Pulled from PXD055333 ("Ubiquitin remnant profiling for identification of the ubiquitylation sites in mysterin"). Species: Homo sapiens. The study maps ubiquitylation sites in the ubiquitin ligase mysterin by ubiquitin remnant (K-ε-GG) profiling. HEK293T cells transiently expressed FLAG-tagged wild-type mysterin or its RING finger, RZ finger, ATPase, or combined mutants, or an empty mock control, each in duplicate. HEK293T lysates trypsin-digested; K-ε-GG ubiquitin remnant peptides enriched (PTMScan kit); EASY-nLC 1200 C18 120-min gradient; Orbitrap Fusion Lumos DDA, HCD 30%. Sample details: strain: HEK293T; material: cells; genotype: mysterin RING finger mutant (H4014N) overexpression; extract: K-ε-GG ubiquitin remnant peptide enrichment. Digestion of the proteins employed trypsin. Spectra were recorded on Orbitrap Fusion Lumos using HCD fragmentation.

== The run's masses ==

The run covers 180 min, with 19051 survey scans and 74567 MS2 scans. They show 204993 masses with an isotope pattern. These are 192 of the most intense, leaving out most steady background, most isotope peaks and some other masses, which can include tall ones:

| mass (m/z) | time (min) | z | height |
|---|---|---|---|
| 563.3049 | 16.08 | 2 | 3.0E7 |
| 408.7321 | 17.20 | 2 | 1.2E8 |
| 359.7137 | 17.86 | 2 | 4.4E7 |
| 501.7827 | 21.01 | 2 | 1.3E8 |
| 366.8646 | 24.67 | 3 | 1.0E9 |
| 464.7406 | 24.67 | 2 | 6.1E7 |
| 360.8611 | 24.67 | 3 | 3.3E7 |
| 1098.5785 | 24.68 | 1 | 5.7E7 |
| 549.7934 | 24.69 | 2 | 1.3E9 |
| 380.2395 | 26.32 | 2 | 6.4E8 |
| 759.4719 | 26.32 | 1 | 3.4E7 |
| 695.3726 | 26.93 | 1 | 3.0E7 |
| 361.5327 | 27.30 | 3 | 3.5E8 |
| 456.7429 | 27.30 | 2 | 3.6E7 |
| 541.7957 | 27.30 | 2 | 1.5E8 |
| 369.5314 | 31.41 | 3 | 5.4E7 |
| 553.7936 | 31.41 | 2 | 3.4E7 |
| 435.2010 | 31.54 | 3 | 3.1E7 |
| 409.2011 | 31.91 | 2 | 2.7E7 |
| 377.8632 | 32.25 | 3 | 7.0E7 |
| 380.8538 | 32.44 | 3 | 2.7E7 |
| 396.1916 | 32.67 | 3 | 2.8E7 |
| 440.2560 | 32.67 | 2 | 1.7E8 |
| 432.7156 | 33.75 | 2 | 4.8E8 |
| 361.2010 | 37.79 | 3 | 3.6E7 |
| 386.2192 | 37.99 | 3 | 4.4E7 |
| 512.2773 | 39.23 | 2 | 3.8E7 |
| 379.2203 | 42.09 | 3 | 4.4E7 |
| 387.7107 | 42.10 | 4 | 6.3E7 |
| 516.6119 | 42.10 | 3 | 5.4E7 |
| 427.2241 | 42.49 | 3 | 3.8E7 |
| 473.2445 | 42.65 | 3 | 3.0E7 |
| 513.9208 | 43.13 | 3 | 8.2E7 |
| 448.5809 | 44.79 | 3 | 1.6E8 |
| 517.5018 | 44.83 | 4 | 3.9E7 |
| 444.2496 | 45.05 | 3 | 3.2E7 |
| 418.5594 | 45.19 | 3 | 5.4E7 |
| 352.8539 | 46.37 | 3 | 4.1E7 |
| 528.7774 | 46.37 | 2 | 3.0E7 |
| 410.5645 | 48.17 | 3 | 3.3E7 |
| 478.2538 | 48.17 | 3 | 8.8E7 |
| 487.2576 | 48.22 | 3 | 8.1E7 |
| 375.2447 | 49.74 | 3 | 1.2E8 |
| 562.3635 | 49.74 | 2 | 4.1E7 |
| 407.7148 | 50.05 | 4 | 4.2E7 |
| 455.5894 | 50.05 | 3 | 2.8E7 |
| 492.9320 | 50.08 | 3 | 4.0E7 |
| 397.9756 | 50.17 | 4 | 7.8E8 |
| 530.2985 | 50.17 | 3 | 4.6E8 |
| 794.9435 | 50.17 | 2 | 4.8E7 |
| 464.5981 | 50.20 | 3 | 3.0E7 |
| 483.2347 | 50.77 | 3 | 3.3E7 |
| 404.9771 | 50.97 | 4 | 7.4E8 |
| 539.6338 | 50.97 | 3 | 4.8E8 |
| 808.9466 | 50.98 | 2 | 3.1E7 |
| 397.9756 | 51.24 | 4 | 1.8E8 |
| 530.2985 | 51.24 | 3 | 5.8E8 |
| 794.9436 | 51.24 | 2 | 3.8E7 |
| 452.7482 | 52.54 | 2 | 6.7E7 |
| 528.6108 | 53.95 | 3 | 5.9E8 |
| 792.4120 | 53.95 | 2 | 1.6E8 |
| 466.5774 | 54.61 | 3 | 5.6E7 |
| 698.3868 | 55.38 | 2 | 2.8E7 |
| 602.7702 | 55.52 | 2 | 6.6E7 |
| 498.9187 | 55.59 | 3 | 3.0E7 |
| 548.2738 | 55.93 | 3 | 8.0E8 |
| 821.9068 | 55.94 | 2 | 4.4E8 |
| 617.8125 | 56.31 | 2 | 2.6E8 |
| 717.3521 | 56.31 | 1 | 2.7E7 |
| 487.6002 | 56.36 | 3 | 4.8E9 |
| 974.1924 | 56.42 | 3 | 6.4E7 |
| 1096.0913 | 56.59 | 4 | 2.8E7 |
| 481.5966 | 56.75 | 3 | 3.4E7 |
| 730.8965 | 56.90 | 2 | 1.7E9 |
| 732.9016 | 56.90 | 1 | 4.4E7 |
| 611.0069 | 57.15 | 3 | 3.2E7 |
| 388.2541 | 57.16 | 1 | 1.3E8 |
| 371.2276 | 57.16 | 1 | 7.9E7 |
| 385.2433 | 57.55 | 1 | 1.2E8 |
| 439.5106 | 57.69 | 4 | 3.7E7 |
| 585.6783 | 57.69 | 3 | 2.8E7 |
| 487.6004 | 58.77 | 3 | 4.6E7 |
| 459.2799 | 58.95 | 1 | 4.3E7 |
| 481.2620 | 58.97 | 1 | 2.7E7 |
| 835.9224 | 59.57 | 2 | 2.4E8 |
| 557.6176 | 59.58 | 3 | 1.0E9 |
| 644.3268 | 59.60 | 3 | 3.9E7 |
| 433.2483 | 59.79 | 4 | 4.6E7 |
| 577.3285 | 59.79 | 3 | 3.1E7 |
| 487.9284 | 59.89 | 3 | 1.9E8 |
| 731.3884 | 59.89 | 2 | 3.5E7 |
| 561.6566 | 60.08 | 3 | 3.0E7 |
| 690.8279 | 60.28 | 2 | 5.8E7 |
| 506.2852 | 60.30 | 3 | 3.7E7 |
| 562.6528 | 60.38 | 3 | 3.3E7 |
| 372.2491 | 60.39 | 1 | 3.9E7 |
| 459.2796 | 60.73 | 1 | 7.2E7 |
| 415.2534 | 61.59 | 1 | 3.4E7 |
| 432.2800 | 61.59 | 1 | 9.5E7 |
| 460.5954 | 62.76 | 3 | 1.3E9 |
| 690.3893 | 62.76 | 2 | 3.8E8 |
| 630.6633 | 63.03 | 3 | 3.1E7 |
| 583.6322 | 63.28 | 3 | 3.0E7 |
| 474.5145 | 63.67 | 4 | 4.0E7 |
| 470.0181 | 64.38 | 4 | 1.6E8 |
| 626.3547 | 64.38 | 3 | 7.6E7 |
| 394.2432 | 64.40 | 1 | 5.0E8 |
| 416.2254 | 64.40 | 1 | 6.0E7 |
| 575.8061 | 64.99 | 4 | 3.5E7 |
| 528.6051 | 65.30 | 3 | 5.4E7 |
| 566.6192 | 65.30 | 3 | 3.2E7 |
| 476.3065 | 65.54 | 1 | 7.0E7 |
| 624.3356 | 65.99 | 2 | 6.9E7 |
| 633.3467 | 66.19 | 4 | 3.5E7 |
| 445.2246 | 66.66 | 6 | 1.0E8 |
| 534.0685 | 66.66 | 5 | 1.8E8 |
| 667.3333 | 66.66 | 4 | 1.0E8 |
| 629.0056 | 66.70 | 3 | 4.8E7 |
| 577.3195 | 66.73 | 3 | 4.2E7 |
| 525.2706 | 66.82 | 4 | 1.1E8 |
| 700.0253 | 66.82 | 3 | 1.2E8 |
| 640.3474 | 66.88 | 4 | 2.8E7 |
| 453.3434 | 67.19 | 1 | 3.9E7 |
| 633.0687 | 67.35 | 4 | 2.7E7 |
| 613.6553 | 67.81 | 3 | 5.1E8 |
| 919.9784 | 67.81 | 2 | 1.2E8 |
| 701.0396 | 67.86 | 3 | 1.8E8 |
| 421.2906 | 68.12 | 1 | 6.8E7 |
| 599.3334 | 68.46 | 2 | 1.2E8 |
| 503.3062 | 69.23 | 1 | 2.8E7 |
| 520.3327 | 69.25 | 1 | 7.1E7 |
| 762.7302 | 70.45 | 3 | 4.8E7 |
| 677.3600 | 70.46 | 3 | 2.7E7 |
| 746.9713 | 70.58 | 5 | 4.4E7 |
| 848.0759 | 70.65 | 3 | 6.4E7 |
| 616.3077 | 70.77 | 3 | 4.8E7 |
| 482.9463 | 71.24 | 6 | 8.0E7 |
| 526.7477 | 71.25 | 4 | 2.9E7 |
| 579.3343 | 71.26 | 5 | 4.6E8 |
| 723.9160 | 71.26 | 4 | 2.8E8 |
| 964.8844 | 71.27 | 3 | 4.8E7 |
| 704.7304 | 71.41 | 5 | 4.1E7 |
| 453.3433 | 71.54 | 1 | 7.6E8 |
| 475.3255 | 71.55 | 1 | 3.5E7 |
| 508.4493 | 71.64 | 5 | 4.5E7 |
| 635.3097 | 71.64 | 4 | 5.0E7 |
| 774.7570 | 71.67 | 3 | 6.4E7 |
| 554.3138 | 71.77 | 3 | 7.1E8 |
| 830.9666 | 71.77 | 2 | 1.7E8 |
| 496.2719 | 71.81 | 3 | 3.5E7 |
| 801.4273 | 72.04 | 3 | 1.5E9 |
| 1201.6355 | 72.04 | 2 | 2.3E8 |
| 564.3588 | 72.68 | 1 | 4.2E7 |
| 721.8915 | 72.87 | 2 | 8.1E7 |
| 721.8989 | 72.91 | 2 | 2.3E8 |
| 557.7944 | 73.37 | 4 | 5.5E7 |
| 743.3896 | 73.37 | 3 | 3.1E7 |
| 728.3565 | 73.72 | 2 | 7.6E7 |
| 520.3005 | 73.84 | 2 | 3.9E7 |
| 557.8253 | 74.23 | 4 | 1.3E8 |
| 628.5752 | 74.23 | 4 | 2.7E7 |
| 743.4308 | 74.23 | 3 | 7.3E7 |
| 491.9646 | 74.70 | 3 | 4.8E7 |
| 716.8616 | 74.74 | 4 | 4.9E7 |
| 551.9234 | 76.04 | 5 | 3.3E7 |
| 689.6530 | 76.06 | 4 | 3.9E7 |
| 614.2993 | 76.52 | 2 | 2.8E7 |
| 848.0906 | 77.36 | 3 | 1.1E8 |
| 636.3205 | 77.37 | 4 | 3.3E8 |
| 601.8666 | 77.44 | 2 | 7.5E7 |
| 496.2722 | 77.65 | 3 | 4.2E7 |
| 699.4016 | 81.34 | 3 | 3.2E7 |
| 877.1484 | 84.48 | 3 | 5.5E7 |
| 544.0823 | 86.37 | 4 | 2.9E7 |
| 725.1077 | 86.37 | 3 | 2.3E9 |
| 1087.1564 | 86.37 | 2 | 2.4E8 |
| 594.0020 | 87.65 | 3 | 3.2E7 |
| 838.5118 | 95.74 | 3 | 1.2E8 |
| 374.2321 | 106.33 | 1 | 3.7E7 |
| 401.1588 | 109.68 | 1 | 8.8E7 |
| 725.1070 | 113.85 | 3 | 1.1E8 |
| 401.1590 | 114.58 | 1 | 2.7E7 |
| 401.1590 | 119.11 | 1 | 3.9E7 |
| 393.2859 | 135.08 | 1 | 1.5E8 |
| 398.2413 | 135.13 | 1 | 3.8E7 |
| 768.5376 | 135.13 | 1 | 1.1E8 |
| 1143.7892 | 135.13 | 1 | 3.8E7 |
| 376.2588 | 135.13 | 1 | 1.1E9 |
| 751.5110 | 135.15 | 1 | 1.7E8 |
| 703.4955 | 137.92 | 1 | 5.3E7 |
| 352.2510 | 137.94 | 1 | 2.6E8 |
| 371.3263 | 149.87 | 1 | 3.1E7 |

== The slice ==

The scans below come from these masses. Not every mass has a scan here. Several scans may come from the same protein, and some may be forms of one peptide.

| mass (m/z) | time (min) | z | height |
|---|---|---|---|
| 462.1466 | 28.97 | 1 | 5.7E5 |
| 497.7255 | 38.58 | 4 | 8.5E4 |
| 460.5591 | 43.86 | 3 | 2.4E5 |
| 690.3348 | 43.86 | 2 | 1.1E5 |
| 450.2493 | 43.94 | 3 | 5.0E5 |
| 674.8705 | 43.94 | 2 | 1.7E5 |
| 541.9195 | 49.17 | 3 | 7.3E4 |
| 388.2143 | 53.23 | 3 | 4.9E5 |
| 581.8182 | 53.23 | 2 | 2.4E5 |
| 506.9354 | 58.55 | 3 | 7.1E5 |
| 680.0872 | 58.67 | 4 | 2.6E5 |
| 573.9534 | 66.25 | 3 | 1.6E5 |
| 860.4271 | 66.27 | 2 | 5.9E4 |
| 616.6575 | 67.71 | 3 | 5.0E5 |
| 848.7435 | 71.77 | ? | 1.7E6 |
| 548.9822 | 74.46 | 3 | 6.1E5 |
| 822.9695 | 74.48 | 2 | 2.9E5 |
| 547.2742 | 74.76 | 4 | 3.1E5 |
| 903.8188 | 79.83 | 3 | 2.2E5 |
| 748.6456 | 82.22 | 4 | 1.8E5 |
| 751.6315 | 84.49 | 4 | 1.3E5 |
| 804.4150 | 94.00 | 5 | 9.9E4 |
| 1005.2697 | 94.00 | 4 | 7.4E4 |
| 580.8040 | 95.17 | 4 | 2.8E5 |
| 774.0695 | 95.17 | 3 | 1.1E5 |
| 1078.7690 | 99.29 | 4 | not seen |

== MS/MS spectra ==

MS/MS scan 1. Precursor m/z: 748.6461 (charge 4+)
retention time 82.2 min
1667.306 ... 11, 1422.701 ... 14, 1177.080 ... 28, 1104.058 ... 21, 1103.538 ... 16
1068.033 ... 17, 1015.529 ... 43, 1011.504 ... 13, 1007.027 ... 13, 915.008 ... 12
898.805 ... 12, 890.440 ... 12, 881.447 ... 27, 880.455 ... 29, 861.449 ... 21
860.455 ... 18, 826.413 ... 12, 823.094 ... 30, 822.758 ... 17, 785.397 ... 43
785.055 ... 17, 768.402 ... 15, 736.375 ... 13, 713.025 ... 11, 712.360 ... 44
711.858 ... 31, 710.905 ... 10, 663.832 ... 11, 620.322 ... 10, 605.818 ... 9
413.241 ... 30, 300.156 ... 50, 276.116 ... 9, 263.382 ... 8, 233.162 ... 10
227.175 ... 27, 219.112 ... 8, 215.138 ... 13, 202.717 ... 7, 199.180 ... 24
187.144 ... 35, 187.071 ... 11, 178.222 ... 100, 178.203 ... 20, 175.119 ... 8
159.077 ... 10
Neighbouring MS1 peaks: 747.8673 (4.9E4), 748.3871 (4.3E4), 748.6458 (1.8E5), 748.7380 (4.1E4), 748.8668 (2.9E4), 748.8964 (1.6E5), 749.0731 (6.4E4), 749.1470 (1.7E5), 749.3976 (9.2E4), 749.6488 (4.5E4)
Match: DAIILIFANK[GG]QDLPDAMKPHEIQEK
Match probability: 90%
Peak annotations: 880.455 y7, 605.818 y10 2+, 1422.701 y12, 711.858 y12 2+, 768.402 y13 2+, 1068.033 y17 2+, 712.360 y17 3+, 1103.538 y18 2+, 1177.080 y19 2+, 785.055 y19 3+, 822.758 y20 3+, 860.455 y21 3+, 187.071 b2, 300.156 b3, 413.241 b4, 159.077 a2, 823.094 y20 3+ isotope

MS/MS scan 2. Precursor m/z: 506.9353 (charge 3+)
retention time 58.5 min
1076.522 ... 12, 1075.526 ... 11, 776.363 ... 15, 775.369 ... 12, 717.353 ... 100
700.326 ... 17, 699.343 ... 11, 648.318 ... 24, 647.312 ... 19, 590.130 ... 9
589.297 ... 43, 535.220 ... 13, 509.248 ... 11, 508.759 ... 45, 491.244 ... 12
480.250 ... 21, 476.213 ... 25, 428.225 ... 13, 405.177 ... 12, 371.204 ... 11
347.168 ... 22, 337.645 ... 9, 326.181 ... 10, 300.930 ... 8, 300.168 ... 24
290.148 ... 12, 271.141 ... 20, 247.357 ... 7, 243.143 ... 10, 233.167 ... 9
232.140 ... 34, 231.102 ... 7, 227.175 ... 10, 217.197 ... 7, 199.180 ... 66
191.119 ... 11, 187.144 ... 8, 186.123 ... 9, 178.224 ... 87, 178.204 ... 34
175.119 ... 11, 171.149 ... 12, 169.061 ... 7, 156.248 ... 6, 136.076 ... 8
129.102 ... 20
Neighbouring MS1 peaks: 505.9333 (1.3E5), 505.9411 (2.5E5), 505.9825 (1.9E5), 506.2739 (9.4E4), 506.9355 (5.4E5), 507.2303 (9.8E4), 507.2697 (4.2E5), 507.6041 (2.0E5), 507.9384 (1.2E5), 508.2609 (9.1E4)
Match: no peptide assigned

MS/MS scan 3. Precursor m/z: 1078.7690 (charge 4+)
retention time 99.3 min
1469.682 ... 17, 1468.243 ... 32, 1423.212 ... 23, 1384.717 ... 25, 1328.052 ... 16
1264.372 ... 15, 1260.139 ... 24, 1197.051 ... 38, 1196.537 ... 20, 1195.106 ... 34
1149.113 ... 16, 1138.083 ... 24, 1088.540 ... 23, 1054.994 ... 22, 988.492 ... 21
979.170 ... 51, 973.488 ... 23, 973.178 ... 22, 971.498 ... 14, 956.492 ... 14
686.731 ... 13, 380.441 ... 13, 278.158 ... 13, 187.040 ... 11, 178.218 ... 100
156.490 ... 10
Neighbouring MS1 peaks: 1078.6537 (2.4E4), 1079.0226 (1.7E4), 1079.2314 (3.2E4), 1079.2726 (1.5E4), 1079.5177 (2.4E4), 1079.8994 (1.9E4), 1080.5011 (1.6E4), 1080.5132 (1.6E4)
Match: unidentified

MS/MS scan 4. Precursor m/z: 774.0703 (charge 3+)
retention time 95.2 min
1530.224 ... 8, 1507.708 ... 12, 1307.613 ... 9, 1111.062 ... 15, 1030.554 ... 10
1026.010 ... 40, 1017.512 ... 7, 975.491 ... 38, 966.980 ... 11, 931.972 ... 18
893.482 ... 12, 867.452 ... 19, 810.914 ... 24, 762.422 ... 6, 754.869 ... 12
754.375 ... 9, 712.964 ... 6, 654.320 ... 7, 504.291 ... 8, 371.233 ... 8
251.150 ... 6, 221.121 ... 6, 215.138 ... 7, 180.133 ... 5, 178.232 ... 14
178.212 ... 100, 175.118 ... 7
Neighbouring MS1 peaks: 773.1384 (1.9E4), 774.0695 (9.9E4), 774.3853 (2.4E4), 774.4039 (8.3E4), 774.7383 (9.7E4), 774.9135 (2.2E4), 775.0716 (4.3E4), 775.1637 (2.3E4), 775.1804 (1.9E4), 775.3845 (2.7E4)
Match: VGLTSEILNSFEHEFLSK[GG]R
Match probability: 99%
Peak annotations: 175.118 y1, 504.291 y3, 893.482 y6, 1030.554 y7, 1507.708 y11, 754.375 y11 2+, 810.914 y12 2+, 867.452 y13 2+, 931.972 y14 2+, 975.491 y15 2+, 1026.010 y16 2+, 1111.062 y18 2+, 371.233 b4, 966.980 y15-NH3 2+, 1017.512 y16-NH3 2+, 215.138 int. LT

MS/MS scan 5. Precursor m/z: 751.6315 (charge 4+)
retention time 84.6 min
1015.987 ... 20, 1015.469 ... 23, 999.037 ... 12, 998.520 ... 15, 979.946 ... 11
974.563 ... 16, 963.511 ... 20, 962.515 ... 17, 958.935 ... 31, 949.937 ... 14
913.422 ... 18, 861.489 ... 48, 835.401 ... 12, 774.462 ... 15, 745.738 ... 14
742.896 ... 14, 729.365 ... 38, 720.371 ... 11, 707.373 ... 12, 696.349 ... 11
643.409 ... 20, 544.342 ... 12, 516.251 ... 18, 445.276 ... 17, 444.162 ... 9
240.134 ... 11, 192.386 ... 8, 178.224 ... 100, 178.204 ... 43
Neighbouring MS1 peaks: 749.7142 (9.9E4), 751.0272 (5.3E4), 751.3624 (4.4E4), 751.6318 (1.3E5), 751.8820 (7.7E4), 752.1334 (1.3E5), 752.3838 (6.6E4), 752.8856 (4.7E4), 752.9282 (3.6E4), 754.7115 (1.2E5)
Match: IQHSITAQDHQPTPDSC[Carbamidomethyl]IISMVVGQLK
Match probability: 90%
Peak annotations: 445.276 y4, 544.342 y5, 643.409 y6, 774.462 y7, 861.489 y8, 974.563 y9, 729.365 b13 2+, 835.401 b15 2+, 958.935 b17 2+, 1015.469 b18 2+, 949.937 b17-H2O 2+

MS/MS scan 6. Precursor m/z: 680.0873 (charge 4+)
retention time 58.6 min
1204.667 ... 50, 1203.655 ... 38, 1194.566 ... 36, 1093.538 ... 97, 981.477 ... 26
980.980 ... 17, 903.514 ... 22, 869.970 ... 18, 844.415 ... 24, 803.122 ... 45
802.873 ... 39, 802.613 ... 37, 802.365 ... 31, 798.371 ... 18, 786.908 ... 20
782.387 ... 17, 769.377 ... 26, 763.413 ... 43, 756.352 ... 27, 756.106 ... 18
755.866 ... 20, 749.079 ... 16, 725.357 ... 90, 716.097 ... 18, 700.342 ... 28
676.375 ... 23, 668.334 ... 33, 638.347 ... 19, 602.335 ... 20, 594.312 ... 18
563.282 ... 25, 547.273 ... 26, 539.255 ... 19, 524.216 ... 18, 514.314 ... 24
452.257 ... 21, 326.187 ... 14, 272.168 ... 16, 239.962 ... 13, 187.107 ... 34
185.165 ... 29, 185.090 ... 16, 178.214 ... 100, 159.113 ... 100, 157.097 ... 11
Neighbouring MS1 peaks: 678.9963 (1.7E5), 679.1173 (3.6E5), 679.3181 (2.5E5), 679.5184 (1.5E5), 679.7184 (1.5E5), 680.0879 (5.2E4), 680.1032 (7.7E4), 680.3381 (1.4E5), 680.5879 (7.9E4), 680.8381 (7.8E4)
Match: SPHQLLSPSSFSPSATPSQK[GG]YNSR
Match probability: 90%
Peak annotations: 539.255 y4, 1093.538 y8, 547.273 y8 2+, 1194.566 y9, 725.357 y12 2+, 185.090 b2, 676.375 b6, 763.413 b7, 157.097 a2

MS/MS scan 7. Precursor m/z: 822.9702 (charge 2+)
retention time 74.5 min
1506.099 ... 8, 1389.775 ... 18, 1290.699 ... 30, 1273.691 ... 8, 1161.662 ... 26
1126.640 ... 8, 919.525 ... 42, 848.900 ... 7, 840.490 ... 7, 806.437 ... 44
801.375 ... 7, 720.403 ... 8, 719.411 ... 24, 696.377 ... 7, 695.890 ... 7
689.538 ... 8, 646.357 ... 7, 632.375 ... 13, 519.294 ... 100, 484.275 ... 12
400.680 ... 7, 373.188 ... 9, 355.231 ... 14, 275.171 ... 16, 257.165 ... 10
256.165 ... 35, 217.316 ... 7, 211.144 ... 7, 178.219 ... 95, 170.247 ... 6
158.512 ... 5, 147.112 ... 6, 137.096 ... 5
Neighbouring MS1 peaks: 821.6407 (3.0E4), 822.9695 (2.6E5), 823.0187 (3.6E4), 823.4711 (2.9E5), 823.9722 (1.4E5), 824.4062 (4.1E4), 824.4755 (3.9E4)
Match: AAIVEK[GG]LSSLPFQK
Match probability: 99%
Peak annotations: 147.112 y1, 275.171 y2, 519.294 y4, 632.375 y5, 719.411 y6, 806.437 y7, 919.525 y8, 1161.662 y9, 1290.699 y10, 1389.775 y11, 256.165 b3, 355.231 b4, 484.275 b5, 1126.640 b10, 1273.691 y10-NH3, 211.144 int. LP, 373.188 int. PFQ

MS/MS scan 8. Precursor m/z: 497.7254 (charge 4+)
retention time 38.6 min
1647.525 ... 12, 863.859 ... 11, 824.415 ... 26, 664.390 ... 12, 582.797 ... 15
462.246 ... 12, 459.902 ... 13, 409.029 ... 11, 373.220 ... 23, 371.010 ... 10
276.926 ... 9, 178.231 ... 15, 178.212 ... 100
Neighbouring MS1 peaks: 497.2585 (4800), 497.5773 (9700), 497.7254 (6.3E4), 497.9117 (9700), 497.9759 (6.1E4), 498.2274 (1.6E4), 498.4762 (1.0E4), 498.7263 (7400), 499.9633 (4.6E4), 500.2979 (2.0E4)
Match: TGC[Carbamidomethyl]K[GG]TDGC[Carbamidomethyl]AVC[Carbamidomethyl]YKPTR
Match probability: 90%
Peak annotations: 373.220 y3, 664.390 y5, 824.415 y6, 462.246 y7 2+

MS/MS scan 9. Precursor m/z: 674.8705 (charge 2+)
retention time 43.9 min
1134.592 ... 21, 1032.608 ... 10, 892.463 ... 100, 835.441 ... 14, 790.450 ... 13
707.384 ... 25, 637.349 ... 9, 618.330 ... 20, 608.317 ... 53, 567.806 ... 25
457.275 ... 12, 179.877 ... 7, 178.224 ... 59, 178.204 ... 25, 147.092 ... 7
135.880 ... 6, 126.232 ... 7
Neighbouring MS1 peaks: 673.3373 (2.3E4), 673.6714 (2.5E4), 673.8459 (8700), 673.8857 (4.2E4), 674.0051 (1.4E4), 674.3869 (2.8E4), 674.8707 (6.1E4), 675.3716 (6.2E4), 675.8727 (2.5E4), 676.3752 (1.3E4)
Match: LTK[GG]GQVGGTFAR
Match probability: 99%
Peak annotations: 608.317 y6, 707.384 y7, 835.441 y8, 892.463 y9, 1134.592 y10, 567.806 y10 2+, 618.330 y11 2+, 457.275 b3

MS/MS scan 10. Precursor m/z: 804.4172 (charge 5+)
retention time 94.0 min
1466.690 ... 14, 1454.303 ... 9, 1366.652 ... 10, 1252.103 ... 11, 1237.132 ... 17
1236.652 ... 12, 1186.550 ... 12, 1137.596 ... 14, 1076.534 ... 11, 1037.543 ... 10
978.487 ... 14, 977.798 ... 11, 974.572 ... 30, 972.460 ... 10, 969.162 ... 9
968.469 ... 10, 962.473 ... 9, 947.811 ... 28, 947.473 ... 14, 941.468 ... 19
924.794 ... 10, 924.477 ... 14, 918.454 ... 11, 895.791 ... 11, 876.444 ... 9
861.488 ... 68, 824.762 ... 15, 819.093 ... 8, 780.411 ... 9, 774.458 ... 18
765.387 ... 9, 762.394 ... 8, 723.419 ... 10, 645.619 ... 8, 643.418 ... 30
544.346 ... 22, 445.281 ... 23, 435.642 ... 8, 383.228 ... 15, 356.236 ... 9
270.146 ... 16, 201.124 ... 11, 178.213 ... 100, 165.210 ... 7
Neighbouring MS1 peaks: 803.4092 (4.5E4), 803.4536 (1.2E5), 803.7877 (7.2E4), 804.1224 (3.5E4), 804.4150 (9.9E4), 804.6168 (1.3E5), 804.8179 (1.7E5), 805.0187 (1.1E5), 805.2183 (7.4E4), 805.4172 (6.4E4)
Relative to scan 5, this peptide measures about 1014.55 Da heavier. Recurring here: scan 5's y4, y5, y6, y7, y8 and y9. Moved by the same mass, divided by the ion's charge: that scan's b13 2+ to 1236.652 (b21 2+ here).
Match: LSSLPFQK[GG]IQHSITAQDHQPTPDSC[Carbamidomethyl]IISMVVGQLK
Match probability: 90%
Peak annotations: 445.281 y4, 544.346 y5, 643.418 y6, 774.458 y7, 861.488 y8, 974.572 y9, 201.124 b2, 1137.596 b19 2+, 1236.652 b21 2+, 824.762 b21 3+, 924.477 b24 3+, 977.798 b25 3+, 765.387 y14-NH3 2+, 270.146 b3-H2O, 383.228 b4-H2O

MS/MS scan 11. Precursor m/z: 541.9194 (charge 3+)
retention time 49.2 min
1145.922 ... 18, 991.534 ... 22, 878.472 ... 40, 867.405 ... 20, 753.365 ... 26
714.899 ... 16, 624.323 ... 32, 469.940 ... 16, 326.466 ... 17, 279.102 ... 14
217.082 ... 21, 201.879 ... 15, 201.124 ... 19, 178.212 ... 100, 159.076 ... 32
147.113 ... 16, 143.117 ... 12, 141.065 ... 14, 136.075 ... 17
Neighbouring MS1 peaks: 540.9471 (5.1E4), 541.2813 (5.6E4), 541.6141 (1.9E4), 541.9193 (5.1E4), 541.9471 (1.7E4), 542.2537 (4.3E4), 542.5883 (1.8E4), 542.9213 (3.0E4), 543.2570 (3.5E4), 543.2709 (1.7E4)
Match: DADK[GG]VNNEGC[Carbamidomethyl]FIK
Match probability: 90%
Peak annotations: 147.113 y1, 624.323 y5, 753.365 y6, 867.405 y7, 159.076 a2

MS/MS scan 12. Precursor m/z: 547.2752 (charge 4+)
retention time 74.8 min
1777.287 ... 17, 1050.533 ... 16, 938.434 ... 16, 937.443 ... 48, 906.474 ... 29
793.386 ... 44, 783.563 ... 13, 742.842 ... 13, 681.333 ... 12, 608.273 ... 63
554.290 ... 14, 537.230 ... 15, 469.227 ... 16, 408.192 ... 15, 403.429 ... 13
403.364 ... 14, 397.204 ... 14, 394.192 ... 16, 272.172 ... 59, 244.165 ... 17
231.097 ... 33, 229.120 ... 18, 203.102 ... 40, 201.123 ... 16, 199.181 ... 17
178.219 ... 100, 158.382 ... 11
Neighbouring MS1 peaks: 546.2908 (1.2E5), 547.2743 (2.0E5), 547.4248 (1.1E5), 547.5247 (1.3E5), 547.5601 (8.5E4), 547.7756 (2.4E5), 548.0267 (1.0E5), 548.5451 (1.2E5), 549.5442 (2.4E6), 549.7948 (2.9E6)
Match: TELDAHLENLLSK[GG]AEC[Carbamidomethyl]TK
Match probability: 90%
Peak annotations: 408.192 y3, 537.230 y4, 608.273 y5, 937.443 y7, 469.227 y7 2+, 1050.533 y8, 231.097 b2, 203.102 a2

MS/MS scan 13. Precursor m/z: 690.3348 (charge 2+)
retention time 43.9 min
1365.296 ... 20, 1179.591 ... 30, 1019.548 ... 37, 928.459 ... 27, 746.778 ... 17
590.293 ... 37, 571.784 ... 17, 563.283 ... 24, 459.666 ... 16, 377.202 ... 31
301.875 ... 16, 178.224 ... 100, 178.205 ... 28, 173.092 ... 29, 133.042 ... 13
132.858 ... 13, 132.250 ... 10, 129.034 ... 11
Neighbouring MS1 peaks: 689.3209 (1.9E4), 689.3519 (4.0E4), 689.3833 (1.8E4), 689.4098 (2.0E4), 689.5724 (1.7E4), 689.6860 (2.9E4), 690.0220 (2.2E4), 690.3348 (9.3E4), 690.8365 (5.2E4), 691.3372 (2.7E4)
Match: AEC[Carbamidomethyl]TK[GG]IWTEK
Match probability: 90%
Peak annotations: 377.202 y3, 563.283 y4, 1019.548 y7, 1179.591 y8, 590.293 y8 2+, 173.092 a2, 133.042 imm. C(cam)

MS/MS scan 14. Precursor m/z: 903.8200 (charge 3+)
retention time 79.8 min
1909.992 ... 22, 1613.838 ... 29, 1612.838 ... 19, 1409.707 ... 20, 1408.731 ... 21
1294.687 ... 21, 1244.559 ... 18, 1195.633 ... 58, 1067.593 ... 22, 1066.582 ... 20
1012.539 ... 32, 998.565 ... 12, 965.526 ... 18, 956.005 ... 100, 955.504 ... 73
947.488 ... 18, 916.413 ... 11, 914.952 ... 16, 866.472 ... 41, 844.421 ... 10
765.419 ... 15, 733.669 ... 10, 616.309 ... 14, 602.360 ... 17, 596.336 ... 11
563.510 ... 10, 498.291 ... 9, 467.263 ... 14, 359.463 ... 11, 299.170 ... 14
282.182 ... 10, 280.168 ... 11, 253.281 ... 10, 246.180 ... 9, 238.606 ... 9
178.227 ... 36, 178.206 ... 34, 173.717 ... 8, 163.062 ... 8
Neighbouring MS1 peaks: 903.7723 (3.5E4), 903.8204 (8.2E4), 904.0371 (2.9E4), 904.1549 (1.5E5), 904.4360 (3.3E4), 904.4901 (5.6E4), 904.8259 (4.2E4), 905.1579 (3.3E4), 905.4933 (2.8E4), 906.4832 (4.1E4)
Match: LGQSVTTIPTVGFNVETVTYK[GG]NVK
Match probability: 99%
Peak annotations: 246.180 y2, 602.360 y4, 765.419 y5, 866.472 y6, 965.526 y7, 1066.582 y8, 1195.633 y9, 1294.687 y10, 1408.731 y11, 1612.838 y13, 1909.992 y16, 955.504 y16 2+, 299.170 b3, 998.565 b10, 467.263 b5-H2O, 616.309 int. PTVGFN, 956.005 y16 2+ isotope, 1067.593 y8 isotope, 1613.838 y13 isotope

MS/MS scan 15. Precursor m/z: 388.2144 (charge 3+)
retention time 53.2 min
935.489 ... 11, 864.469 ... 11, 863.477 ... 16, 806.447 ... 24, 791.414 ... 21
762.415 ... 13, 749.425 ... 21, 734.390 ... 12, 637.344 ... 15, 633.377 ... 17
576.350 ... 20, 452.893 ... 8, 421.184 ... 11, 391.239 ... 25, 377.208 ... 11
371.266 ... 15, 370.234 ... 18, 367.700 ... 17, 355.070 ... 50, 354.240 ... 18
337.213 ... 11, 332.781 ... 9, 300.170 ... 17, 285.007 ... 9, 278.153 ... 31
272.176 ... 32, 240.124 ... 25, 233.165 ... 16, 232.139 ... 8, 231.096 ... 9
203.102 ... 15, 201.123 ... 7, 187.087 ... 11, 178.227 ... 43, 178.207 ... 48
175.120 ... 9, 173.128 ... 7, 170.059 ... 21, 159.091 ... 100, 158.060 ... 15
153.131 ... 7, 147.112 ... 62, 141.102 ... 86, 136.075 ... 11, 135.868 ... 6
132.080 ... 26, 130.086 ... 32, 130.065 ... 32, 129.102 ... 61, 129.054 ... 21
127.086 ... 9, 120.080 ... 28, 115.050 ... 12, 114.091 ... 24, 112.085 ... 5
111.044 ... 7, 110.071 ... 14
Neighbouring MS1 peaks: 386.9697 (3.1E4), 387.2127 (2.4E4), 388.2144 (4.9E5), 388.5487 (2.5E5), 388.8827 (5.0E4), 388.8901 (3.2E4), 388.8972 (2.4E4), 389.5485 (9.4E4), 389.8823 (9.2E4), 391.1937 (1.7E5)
Match: IWTEK[GG]IMK
Match probability: 99%
Peak annotations: 147.112 y1, 278.153 y2, 391.239 y3, 633.377 y4, 762.415 y5, 863.477 y6, 300.170 b2, 129.102 y1-H2O, 130.086 y1-NH3, 272.176 a2, 159.091 imm. W

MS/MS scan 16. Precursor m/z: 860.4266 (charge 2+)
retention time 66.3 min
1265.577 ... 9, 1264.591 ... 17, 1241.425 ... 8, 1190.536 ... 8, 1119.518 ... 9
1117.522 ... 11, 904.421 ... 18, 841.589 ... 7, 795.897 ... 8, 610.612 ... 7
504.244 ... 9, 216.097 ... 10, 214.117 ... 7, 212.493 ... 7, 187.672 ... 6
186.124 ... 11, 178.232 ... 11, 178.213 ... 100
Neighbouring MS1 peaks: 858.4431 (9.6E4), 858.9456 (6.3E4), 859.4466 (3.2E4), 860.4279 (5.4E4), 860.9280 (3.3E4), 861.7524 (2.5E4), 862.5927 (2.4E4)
Match: NVK[GG]FNVWDVGGQDK
Match probability: 90%
Peak annotations: 504.244 y5, 904.421 y8, 1264.591 y11, 214.117 b2, 1117.522 b8, 186.124 a2

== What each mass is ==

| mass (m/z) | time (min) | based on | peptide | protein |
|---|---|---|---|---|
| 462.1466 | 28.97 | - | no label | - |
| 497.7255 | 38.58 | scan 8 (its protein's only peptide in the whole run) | TGC[Carbamidomethyl]K[GG]TDGC[Carbamidomethyl]AVC[Carbamidomethyl]YKPTR | ANGEL1 (rests on one peptide) |
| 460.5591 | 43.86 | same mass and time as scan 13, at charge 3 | AEC[Carbamidomethyl]TK[GG]IWTEK | SH3GLB1 |
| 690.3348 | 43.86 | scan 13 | AEC[Carbamidomethyl]TK[GG]IWTEK | SH3GLB1 |
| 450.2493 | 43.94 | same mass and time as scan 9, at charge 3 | LTK[GG]GQVGGTFAR | POLA2 |
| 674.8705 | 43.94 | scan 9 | LTK[GG]GQVGGTFAR | POLA2 |
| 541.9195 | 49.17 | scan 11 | DADK[GG]VNNEGC[Carbamidomethyl]FIK | TSPAN6 |
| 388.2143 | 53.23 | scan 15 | IWTEK[GG]IMK | SH3GLB1 |
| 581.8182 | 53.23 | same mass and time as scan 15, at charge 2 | IWTEK[GG]IMK | SH3GLB1 |
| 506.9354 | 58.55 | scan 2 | no label | - |
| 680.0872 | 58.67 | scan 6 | SPHQLLSPSSFSPSATPSQK[GG]YNSR | POLA2 |
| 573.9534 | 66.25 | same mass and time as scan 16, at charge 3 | NVK[GG]FNVWDVGGQDK | ARF6 |
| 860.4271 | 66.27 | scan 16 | NVK[GG]FNVWDVGGQDK | ARF6 |
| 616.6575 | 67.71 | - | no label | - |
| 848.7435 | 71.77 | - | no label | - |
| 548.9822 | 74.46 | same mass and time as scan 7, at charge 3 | AAIVEK[GG]LSSLPFQK | NUTF2 |
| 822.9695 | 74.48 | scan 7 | AAIVEK[GG]LSSLPFQK | NUTF2 |
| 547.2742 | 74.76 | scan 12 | TELDAHLENLLSK[GG]AEC[Carbamidomethyl]TK | SH3GLB1 |
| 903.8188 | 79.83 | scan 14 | LGQSVTTIPTVGFNVETVTYK[GG]NVK | ARF6 |
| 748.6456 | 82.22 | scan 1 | DAIILIFANK[GG]QDLPDAMKPHEIQEK | ARF6 |
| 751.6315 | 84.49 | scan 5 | IQHSITAQDHQPTPDSC[Carbamidomethyl]IISMVVGQLK | NUTF2 |
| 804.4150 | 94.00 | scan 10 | LSSLPFQK[GG]IQHSITAQDHQPTPDSC[Carbamidomethyl]IISMVVGQLK | NUTF2 |
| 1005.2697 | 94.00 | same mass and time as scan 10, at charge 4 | LSSLPFQK[GG]IQHSITAQDHQPTPDSC[Carbamidomethyl]IISMVVGQLK | NUTF2 |
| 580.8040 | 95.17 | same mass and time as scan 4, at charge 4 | VGLTSEILNSFEHEFLSK[GG]R | POLA2 |
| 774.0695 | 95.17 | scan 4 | VGLTSEILNSFEHEFLSK[GG]R | POLA2 |
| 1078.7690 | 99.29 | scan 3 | no label | - |

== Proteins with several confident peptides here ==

- Scans 1, 14 and 16: 3 peptides of ADP-ribosylation factor 6 (ARF6, P62330). These scans cover residues 35-69 and 114-138 of its 175 residues.
- Scans 4, 6 and 9: 3 peptides of DNA polymerase alpha subunit B (POLA2, Q14181). These scans cover residues 55-73, 141-164 and 562-573 of its 598 residues.
- Scans 5, 7 and 10: 3 peptides of Nuclear transport factor 2 (NUTF2, P61970). These scans cover residues 50-90 of its 127 residues.
- Scans 12, 13 and 15: 3 peptides of Endophilin-B1 (SH3GLB1, Q9Y371). These scans cover residues 36-61 of its 365 residues.